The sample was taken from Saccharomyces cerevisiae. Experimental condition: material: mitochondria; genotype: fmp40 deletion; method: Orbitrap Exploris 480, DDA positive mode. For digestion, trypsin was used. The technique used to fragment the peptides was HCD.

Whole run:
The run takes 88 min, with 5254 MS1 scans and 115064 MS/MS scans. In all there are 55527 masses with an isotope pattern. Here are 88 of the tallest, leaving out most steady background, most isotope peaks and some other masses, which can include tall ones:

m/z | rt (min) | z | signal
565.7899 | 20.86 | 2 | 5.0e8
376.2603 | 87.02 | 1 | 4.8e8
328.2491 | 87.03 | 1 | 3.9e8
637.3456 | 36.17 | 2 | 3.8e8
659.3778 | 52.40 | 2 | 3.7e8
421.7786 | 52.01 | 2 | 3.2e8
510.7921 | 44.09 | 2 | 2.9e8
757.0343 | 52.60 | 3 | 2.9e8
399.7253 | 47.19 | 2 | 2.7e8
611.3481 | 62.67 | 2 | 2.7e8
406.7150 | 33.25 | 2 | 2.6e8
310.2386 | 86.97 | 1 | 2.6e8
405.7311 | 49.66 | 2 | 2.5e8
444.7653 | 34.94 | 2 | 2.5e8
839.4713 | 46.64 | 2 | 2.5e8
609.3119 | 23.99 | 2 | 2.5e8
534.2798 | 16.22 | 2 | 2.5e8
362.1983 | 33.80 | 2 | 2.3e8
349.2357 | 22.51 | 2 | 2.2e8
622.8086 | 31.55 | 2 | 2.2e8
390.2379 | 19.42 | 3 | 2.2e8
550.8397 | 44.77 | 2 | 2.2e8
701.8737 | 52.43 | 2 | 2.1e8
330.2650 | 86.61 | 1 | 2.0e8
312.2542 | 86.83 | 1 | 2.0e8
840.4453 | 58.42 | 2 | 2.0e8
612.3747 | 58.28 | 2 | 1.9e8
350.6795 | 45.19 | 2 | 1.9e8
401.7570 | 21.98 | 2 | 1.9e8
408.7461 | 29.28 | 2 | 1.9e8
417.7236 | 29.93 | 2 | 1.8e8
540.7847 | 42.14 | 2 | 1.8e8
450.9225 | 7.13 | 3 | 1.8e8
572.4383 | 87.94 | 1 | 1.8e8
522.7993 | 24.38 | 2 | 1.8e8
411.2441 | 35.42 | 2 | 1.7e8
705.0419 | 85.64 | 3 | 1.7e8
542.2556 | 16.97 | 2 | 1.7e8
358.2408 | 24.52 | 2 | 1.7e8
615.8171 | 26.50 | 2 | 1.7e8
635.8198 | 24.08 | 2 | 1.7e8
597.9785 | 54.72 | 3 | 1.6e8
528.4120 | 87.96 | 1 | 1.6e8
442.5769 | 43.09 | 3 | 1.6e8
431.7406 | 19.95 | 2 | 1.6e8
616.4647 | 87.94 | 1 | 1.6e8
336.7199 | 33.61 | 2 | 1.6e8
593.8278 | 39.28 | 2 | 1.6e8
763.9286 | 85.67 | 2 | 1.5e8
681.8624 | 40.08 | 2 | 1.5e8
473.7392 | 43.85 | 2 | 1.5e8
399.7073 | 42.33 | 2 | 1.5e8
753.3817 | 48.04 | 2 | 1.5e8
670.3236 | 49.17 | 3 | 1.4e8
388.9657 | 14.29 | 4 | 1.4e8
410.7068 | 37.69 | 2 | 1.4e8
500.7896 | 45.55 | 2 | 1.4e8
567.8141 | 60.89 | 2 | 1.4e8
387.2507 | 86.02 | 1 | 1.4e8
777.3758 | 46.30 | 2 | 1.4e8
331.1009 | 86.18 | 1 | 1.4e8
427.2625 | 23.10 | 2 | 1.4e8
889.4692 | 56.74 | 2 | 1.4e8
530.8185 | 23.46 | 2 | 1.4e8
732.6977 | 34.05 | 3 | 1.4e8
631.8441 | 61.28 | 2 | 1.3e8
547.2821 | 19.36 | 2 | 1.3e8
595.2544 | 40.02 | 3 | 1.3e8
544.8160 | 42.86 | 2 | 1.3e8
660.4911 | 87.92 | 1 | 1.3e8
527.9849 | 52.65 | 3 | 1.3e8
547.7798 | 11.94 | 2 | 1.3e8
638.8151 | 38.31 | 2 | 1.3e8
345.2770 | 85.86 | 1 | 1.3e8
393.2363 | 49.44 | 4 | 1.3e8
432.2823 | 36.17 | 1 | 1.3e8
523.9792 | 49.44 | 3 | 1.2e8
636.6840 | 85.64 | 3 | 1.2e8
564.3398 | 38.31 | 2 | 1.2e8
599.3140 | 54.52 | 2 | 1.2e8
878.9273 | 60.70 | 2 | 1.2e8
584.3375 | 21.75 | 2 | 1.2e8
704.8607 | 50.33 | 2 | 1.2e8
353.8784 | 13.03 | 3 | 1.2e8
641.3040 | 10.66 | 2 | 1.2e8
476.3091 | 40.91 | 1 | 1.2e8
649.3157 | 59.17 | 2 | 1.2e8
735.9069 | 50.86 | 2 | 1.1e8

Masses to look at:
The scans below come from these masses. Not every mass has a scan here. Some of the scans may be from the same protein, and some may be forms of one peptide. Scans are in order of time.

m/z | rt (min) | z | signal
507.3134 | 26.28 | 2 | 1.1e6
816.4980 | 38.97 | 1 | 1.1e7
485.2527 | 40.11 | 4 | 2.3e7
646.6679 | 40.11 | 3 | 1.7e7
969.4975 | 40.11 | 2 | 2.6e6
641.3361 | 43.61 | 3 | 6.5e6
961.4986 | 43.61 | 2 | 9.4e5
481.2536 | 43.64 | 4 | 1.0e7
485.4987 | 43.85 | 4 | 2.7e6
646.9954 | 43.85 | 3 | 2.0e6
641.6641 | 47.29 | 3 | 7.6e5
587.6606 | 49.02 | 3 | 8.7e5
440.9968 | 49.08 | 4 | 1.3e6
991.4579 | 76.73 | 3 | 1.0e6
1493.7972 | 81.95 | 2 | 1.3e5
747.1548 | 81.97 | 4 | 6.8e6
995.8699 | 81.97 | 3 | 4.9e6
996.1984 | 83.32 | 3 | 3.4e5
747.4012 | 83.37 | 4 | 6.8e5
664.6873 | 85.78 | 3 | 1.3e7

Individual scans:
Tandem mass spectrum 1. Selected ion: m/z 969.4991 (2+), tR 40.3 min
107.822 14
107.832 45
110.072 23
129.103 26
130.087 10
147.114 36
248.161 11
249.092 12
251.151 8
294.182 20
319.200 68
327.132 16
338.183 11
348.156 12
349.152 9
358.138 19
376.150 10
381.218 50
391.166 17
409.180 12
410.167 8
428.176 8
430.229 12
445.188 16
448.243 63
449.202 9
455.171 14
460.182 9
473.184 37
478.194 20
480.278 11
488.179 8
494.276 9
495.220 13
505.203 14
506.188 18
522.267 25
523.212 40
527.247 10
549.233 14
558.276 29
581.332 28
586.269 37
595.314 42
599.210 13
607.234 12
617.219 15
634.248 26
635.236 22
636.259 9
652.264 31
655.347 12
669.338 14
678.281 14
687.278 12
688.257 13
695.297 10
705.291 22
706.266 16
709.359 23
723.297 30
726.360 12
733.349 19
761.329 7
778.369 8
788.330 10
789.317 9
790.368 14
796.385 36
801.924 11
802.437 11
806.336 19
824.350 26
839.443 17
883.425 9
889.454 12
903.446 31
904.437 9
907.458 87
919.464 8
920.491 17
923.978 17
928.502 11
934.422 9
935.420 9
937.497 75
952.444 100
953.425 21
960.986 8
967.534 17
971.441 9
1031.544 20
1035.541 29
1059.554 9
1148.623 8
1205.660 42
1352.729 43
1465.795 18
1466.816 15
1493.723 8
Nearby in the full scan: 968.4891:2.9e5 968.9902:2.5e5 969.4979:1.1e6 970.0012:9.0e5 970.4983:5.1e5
Annotated peaks:
907.458  y8
937.497  prec-CH4SO^2
381.218  y3
1352.729  y12
1205.660  y11
473.184  b4
586.269  b5
147.114  y1
903.446  b8
1035.541  y9
558.276  a5
581.332  y5
129.103  y1-H2O
522.267  b5-CH4SO
110.072  Imm-H
294.182  y2
1031.544  b9
839.443  b8-CH4SO
327.132  int(PND)
445.188  a4
455.171  b4-H2O
790.368  b7
669.338  b6-CH4SO
889.454  y8-H2O
249.092  b2
726.360  b7-CH4SO
480.278  y4
338.183  int(SHL)
527.247  int(PNDTV)
130.087  y1-NH3
960.986  prec-NH3^2
Peptide: M(ox)TSHLFGLKPNDTVSFK
ID confidence: confident, 99%
Other candidates: none
From: NADH-cytochrome b5 reductase 2 (MCR1, P36060)

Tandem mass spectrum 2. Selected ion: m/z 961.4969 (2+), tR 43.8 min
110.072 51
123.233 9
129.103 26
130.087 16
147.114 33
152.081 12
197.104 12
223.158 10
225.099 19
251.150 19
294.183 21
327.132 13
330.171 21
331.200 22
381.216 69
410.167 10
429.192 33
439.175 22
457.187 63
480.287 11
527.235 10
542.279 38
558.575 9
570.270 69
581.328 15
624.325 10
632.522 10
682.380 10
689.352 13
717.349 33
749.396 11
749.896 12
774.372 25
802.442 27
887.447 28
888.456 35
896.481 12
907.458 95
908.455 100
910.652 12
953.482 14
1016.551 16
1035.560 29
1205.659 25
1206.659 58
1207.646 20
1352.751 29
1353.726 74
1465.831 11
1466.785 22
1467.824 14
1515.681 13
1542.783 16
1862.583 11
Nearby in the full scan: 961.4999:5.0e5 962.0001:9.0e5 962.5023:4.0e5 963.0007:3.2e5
Against scan 1, this peptide measures about 16.00 Da lighter. Shared peaks include scan 1's y2, y3, y4, y5, y8, y9, y11 and y12. Shifted by that mass: scan 1's b4 to 457.187, b5 to 570.270, b7 to 774.372, b8 to 887.447.
Annotated peaks:
908.455  y8+i
907.458  y8
570.270  b5
381.216  y3
457.187  b4
110.072  Imm-H
542.279  a5
888.456  b16^2
429.192  a4
717.349  b6
147.114  y1
1352.751  y12
1035.560  y9
887.447  b8
129.103  y1-H2O
774.372  b7
1205.659  y11
439.175  b4-H2O
294.183  y2
225.099  int(SH)
251.150  int(HL)
130.087  y1-NH3
581.328  y5
689.352  a6
327.132  int(PND)
197.104  int(SH-CO)
1465.831  y13
480.287  y4
223.158  int(HL-CO)
Peptide: MTSHLFGLKPNDTVSFK
ID confidence: confident, 99%
Other candidates: none
From: NADH-cytochrome b5 reductase 2 (MCR1, P36060)

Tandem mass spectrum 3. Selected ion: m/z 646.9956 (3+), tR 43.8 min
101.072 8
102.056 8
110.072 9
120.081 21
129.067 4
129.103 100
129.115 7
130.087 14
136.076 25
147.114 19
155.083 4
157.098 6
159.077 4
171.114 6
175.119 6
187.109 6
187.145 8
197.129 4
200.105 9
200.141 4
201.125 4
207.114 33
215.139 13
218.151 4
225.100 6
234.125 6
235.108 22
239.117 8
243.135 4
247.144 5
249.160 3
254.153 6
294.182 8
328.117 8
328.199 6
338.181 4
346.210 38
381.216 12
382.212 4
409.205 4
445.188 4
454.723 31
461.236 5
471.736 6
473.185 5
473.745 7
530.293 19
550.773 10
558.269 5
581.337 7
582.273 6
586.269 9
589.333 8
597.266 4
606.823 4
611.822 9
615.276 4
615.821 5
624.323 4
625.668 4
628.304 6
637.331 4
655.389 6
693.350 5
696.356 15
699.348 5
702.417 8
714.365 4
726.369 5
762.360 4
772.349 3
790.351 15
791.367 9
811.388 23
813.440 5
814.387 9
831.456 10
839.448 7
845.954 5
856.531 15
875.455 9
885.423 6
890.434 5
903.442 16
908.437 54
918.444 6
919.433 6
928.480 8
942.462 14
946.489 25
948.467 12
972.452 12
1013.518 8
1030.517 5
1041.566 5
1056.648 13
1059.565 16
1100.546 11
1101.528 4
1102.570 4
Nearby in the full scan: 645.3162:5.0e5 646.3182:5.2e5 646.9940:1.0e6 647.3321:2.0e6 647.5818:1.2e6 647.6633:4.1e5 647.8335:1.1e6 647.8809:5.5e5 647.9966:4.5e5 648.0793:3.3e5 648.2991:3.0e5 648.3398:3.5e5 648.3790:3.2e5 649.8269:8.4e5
Relative to scan 1, the neutral mass is about 0.98 Da heavier. Shared peaks include that scan's b4, b5, b7, b8, y1, y2, y3 and y5. Shifted by that mass: that scan's y8 to 908.437.
Annotated peaks:
129.103  y1-H2O
908.437  y8
454.723  y8^2
811.388  y7
120.081  Imm-F
147.114  y1
903.442  b8
696.356  y6
790.351  b7
130.087  y1-NH3
381.216  y3
814.387  b15-H2O^2
110.072  Imm-H
586.269  b5
875.455  a8
1013.518  b9-H2O
328.117  int(PN(deam)D)
294.182  y2
839.448  b8-CH4SO
581.337  y5
885.423  b8-H2O
473.185  b4
845.954  y15^2
890.434  y8-H2O
445.188  a4
762.360  a7
625.668  prec-CH4SO^3
772.349  b7-H2O
Peptide: M(ox)TSHLFGLKPN(deam)DTVSFK
ID confidence: confident, 99%
Other candidates: none
From: NADH-cytochrome b5 reductase 2 (MCR1, P36060)

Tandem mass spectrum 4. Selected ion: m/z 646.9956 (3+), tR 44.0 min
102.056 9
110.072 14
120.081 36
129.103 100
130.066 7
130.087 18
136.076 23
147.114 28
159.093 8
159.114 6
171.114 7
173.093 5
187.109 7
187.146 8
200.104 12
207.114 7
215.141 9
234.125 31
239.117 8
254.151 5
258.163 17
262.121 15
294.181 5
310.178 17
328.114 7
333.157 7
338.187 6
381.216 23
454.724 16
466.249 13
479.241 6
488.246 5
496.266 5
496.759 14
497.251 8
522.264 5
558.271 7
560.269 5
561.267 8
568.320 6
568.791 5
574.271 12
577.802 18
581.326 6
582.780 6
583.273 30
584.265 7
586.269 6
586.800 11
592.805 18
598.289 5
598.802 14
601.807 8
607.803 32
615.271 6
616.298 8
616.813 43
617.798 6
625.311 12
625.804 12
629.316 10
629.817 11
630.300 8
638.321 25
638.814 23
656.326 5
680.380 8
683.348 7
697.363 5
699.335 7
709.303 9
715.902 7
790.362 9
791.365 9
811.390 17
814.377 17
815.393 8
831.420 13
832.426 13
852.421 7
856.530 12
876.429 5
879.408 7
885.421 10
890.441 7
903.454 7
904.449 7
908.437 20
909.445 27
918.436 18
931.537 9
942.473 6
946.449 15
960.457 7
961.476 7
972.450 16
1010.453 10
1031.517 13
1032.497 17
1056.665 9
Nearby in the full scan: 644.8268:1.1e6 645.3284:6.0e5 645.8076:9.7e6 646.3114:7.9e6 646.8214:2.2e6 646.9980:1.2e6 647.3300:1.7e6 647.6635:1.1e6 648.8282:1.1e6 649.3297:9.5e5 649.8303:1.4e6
Same precursor as scan 3 and at about the same time. Recurring here: that scan's b8, y1, y2, y3, y5, y7, y8 and y8^2.
Annotated peaks:
129.103  y1-H2O
120.081  Imm-F
147.114  y1
381.216  y3
908.437  y8
130.087  y1-NH3
811.390  y7
454.724  y8^2
110.072  Imm-H
885.421  b8-H2O
790.362  b7
791.365  b7+i
558.271  a5
328.114  int(PN(deam)D)
890.441  y8-H2O
903.454  b8
586.269  b5
581.326  y5
338.187  int(SHL)
294.181  y2
Peptide: M(ox)TSHLFGLKPN(deam)DTVSFK
ID confidence: probable, 95%
Other candidates: none
From: NADH-cytochrome b5 reductase 2 (MCR1, P36060)

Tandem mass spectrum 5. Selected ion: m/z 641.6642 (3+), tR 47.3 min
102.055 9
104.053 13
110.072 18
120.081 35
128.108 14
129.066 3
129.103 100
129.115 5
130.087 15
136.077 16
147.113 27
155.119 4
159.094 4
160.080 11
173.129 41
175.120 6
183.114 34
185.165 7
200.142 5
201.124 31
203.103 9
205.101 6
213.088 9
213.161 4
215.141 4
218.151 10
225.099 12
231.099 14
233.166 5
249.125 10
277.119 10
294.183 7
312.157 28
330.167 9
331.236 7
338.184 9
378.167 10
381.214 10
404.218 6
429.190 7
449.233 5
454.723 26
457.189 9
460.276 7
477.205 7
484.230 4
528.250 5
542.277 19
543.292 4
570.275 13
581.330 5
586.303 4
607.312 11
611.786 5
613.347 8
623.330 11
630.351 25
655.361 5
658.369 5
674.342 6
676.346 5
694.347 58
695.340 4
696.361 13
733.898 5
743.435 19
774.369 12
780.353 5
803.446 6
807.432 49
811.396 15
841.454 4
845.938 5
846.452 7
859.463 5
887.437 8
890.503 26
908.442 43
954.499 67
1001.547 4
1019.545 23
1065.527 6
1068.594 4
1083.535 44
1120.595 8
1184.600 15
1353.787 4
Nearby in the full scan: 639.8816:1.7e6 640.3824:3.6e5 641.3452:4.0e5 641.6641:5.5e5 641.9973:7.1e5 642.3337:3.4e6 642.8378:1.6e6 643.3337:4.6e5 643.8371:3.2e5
Relative to scan 2, the neutral mass is about 0.99 Da heavier. Recurring here: that scan's b4, b5, b7, b8, y1, y2, y3 and y5. Moved by the same mass: that scan's y8 to 908.442.
Annotated peaks:
129.103  y1-H2O
908.442  y8
120.081  Imm-F
147.113  y1
454.723  y8^2
542.277  a5
110.072  Imm-H
130.087  y1-NH3
811.396  y7
696.361  y6
570.275  b5
104.053  Imm-M
774.369  b7
381.214  y3
457.189  b4
338.184  int(SHL)
887.437  b8
294.183  y2
429.190  a4
205.101  a2
581.330  y5
733.898  y13^2
845.938  y15^2
Peptide: MTSHLFGLKPN(deam)DTVSFK
ID confidence: confident, 99%
Other candidates: none
From: NADH-cytochrome b5 reductase 2 (MCR1, P36060)

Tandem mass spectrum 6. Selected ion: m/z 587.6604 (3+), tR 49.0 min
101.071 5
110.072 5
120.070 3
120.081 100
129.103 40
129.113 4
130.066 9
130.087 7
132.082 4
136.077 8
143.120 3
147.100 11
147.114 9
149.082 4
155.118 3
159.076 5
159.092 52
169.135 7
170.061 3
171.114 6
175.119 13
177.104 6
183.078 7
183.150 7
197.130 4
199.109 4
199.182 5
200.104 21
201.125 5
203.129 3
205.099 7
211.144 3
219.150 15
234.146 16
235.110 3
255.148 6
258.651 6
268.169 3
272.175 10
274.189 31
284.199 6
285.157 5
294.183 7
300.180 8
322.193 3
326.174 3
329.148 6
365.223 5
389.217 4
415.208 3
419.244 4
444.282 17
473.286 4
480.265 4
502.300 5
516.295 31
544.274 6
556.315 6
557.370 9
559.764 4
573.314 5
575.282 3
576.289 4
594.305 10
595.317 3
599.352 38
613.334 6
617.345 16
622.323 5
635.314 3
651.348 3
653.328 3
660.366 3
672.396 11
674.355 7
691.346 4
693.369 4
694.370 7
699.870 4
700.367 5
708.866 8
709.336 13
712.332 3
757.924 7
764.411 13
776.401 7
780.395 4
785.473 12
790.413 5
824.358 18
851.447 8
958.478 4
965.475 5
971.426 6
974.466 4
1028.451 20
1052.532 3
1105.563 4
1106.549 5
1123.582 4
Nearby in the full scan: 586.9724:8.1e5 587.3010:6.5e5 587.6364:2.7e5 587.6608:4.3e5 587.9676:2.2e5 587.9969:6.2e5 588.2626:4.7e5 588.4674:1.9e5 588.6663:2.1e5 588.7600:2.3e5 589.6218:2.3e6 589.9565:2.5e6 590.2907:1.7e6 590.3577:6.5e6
Annotated peaks:
120.081  Imm-F
159.092  Imm-W
129.103  y1-H2O
444.282  y4
234.146  y2
219.150  a2
764.411  b13^2
785.473  y7
672.396  y6
594.305  b10-NH3^2
147.114  y1
557.370  y5
757.924  y13^2
130.087  y1-NH3
790.413  b7
958.478  b8-H2O
326.174  int(DLP)
Peptide: VFKGDDKWIDLPISK
ID confidence: confident, 99%
Other candidates: none
From: NADH-cytochrome b5 reductase 2 (MCR1, P36060)

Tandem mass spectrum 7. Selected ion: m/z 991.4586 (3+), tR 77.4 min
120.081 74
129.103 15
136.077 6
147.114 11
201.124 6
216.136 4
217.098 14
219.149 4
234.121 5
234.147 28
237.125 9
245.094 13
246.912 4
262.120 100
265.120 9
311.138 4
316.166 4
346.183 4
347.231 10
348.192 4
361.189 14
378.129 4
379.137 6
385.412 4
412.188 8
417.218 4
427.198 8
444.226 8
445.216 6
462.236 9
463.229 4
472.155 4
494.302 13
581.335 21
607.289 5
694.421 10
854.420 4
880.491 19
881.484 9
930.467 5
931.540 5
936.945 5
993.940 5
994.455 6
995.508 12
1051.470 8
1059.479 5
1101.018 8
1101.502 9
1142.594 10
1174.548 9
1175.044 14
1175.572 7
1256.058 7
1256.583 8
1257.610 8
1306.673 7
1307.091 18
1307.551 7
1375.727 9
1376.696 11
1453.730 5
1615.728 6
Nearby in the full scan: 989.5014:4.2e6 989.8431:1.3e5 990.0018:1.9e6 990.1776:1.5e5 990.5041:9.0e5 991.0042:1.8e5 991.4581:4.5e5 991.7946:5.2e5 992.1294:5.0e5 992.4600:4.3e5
Annotated peaks:
262.120  b2
120.081  Imm-F
234.147  y2
581.335  y5
880.491  y8
129.103  y1-H2O
1175.044  y20^2+i
361.189  b3
245.094  b2-NH3
494.302  y4
995.508  y9
147.114  y1
347.231  y3
1142.594  y10
694.421  y6
1174.548  y20^2
237.125  int(TY-CO)
462.236  b4
1101.502  b9
265.120  int(TY)
444.226  b4-H2O
1051.470  y18^2
412.188  int(TYF)
1257.610  y11
1101.018  y19^2
1256.058  y21^2
201.124  int(VT)
136.077  Imm-Y
1615.728  y14
445.216  b4-NH3
234.121  a2
993.940  y17^2
607.289  b5-H2O
854.420  b7-NH3
216.136  y2-H2O
Peptide: FNVTYFVDDKQDDQDFDGEISFISK
ID confidence: confident, 99%
Other candidates: none
From: NADH-cytochrome b5 reductase 2 (MCR1, P36060)

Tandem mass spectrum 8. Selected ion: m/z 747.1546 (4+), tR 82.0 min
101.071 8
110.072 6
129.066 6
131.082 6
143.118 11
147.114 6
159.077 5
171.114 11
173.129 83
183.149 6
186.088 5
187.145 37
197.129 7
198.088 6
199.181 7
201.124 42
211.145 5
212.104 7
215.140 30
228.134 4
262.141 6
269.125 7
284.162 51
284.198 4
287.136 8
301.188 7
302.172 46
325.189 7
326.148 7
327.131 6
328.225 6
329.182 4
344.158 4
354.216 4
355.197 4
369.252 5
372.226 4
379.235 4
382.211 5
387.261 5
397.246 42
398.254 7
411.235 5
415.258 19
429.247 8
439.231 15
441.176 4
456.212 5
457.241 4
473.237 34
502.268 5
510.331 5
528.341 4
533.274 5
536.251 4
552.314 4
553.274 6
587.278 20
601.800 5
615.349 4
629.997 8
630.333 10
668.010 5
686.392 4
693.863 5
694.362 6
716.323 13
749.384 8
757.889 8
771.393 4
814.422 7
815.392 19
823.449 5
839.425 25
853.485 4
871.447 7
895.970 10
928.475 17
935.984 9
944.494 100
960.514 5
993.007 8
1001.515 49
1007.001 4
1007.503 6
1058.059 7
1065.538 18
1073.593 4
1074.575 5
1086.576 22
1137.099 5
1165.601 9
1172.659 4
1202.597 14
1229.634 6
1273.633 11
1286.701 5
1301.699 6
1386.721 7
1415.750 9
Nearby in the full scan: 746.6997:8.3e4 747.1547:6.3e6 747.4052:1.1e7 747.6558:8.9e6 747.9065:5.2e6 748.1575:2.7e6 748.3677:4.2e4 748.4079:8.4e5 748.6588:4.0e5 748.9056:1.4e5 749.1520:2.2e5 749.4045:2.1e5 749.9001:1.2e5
Annotated peaks:
944.494  y16^2
173.129  a2
284.162  b3-H2O
1001.515  y17^2
302.172  b3
397.246  b4-H2O
201.124  b2
187.145  int(IT-CO)
473.237  y4
215.140  int(IT)
839.425  y14^2
1086.576  y19^2
587.278  y5
815.392  y7
415.258  b4
1065.538  y9
928.475  y8
1202.597  y10
716.323  y6
1273.633  y11
171.114  int(LG)
143.118  int(LG-CO)
630.333  y16^3+i
895.970  y15^2
1165.601  y21^2
935.984  y16-NH3^2
993.007  y17-NH3^2
757.889  y13^2
749.384  y13-NH3^2
287.136  int(GAGT)
629.997  y16^3
101.071  Imm-Q
1058.059  y18^2
325.189  int(INP)
197.129  int(IT-H2O)
326.148  int(NPN)
1386.721  y12
212.104  int(NP)
1229.634  y23^2
262.141  y2
131.082  int(GT-CO)
328.225  int(ITL)
694.362  y12^2+i
110.072  Imm-H
183.149  int(PL-CO)
147.114  y1
327.131  int(PND)
129.066  int(GA)
382.211  int(GINP)
693.863  y12^2
510.331  b5-H2O
211.145  int(PL)
159.077  int(GT)
533.274  y9^2
1137.099  y20^2
502.268  int(PLYQ)
668.010  y17^3
601.800  y10^2
186.088  int(GAG)
387.261  a4
456.212  y4-NH3
528.341  b5
686.392  int(PLYQLA)
853.485  b10-H2O
441.176  int(NPND)
615.349  int(PLYQL)
228.134  int(IN)
284.198  int(LLG)
329.182  int(GTGI)
Peptide: SITLLGAGTGINPLYQLAHHIVENPNDK
ID confidence: confident, 99%
Other candidates: none
From: NADH-cytochrome b5 reductase 2 (MCR1, P36060)

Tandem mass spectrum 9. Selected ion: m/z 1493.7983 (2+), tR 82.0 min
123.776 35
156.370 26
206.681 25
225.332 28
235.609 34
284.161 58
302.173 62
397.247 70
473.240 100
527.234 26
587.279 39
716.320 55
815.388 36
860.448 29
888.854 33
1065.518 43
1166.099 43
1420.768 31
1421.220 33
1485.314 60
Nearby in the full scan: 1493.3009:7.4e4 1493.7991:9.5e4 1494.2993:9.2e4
Annotated peaks:
473.240  y4
397.247  b4-H2O
302.173  b3
284.161  b3-H2O
716.320  y6
1065.518  y9
587.279  y5
815.388  y7
Peptide: SITLLGAGTGINPLYQLAHHIVENPNDK at M+1
ID confidence: possible, 50%
Other candidates: SITLLGAGTGINPLYQ(deam)LAHHIVENPNDK - unlikely, 5%
From: NADH-cytochrome b5 reductase 2 (MCR1, P36060), if the peptide is right

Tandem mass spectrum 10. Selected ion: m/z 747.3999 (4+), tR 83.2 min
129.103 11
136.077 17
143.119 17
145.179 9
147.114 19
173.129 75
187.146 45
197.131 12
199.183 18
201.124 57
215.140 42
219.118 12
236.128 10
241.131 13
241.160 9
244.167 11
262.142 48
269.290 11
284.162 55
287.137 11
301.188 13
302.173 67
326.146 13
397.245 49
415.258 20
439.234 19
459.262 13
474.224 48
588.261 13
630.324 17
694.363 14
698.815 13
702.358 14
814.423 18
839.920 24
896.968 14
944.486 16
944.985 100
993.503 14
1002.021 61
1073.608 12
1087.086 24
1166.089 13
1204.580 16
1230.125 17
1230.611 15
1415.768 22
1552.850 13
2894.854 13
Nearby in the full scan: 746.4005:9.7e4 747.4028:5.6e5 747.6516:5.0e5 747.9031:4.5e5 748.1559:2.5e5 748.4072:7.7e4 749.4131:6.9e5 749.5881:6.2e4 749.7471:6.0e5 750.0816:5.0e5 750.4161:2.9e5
Relative to scan 8, this peptide measures about 0.98 Da heavier. Shared peaks include scan 8's b2, b3, b4, y1 and y2. Moved by the same mass, divided by the ion's charge: that scan's y4 to 474.224, y5 to 588.261, y12^2 to 694.363, y14^2 to 839.920, y16^2 to 944.985.
Annotated peaks:
944.985  y16^2
173.129  a2
302.173  b3
1002.021  y17^2
201.124  b2
284.162  b3-H2O
397.245  b4-H2O
262.142  y2
474.224  y4
187.146  int(IT-CO)
215.140  int(IT)
839.920  y14^2
415.258  b4
147.114  y1
1230.125  y23^2
630.324  y16^3
136.077  Imm-Y
993.503  y17-NH3^2
694.363  y12^2
588.261  y5
1166.089  y21^2
197.131  int(IT-H2O)
287.137  int(GAGT)
129.103  y1-H2O
Peptide: SITLLGAGTGINPLYQLAHHIVENPN(deam)DK
ID confidence: probable, 90%
Other candidates: none
From: NADH-cytochrome b5 reductase 2 (MCR1, P36060)

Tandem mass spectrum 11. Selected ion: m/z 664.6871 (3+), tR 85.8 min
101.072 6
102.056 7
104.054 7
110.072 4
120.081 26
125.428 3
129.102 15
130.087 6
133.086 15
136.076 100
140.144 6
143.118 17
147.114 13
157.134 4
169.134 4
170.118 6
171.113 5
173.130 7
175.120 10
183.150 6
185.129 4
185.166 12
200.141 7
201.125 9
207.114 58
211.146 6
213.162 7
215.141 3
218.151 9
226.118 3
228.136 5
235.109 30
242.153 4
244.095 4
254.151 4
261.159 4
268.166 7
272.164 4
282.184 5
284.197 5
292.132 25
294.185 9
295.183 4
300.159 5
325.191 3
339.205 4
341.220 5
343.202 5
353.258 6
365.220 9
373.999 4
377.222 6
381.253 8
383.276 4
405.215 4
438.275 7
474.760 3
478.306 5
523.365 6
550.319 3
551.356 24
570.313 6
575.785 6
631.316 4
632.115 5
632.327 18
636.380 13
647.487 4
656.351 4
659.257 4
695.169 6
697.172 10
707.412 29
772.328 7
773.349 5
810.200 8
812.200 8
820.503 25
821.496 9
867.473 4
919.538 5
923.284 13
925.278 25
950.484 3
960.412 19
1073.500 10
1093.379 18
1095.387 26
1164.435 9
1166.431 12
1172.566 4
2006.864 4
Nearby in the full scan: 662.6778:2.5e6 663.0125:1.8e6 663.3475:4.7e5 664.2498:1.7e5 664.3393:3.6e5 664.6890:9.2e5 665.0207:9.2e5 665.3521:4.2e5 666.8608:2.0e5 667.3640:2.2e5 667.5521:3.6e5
Annotated peaks:
707.412  y7
120.081  Imm-F
820.503  y8
960.412  b9
129.102  y1-H2O
147.114  y1
636.380  y6
1073.500  b10
294.185  b3-H2O
365.220  y3
201.125  y2-NH3
218.151  y2
772.328  b7
104.054  Imm-M
102.056  Imm-E
200.141  y2-H2O
211.146  b2
130.087  y1-NH3
183.150  a2
343.202  int(LASA)
478.306  y4
284.197  a3
1172.566  b11
272.164  int(LAS)
254.151  int(LAS-H2O)
659.257  int(PTEDSE)
Peptide: LPTEDSEMGLVLASALFAK
ID confidence: confident, 99%
Other candidates: none
From: NADH-cytochrome b5 reductase 2 (MCR1, P36060)

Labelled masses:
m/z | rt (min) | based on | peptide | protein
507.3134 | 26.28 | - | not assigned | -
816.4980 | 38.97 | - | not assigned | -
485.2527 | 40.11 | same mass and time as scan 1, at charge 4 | M(ox)TSHLFGLKPNDTVSFK | MCR1
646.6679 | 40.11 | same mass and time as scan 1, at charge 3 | M(ox)TSHLFGLKPNDTVSFK | MCR1
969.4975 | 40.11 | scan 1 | M(ox)TSHLFGLKPNDTVSFK | MCR1
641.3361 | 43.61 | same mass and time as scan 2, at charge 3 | MTSHLFGLKPNDTVSFK | MCR1
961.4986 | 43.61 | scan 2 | MTSHLFGLKPNDTVSFK | MCR1
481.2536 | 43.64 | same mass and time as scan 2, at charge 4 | MTSHLFGLKPNDTVSFK | MCR1
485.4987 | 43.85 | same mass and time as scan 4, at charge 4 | M(ox)TSHLFGLKPN(deam)DTVSFK | MCR1
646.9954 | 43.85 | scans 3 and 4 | M(ox)TSHLFGLKPN(deam)DTVSFK | MCR1
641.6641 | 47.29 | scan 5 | MTSHLFGLKPN(deam)DTVSFK | MCR1
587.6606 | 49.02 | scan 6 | VFKGDDKWIDLPISK | MCR1
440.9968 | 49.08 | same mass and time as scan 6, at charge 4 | VFKGDDKWIDLPISK | MCR1
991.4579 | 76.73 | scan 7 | FNVTYFVDDKQDDQDFDGEISFISK | MCR1
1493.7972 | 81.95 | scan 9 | SITLLGAGTGINPLYQLAHHIVENPNDK at M+1 (uncertain) | MCR1, if the peptide is right
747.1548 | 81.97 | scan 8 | SITLLGAGTGINPLYQLAHHIVENPNDK | MCR1
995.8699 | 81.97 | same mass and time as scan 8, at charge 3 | SITLLGAGTGINPLYQLAHHIVENPNDK | MCR1
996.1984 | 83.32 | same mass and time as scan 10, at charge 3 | SITLLGAGTGINPLYQLAHHIVENPN(deam)DK | MCR1
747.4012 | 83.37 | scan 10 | SITLLGAGTGINPLYQLAHHIVENPN(deam)DK | MCR1
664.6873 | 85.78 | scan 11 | LPTEDSEMGLVLASALFAK | MCR1

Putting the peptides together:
- Scans 1, 2, 3, 4, 5, 6, 7, 8, 10 and 11: 5 peptides of NADH-cytochrome b5 reductase 2 (MCR1, P36060). These scans cover residues 46-60, 75-93, 130-146, 161-188 and 220-244 of its 302 residues. Scan 9 may belong here too.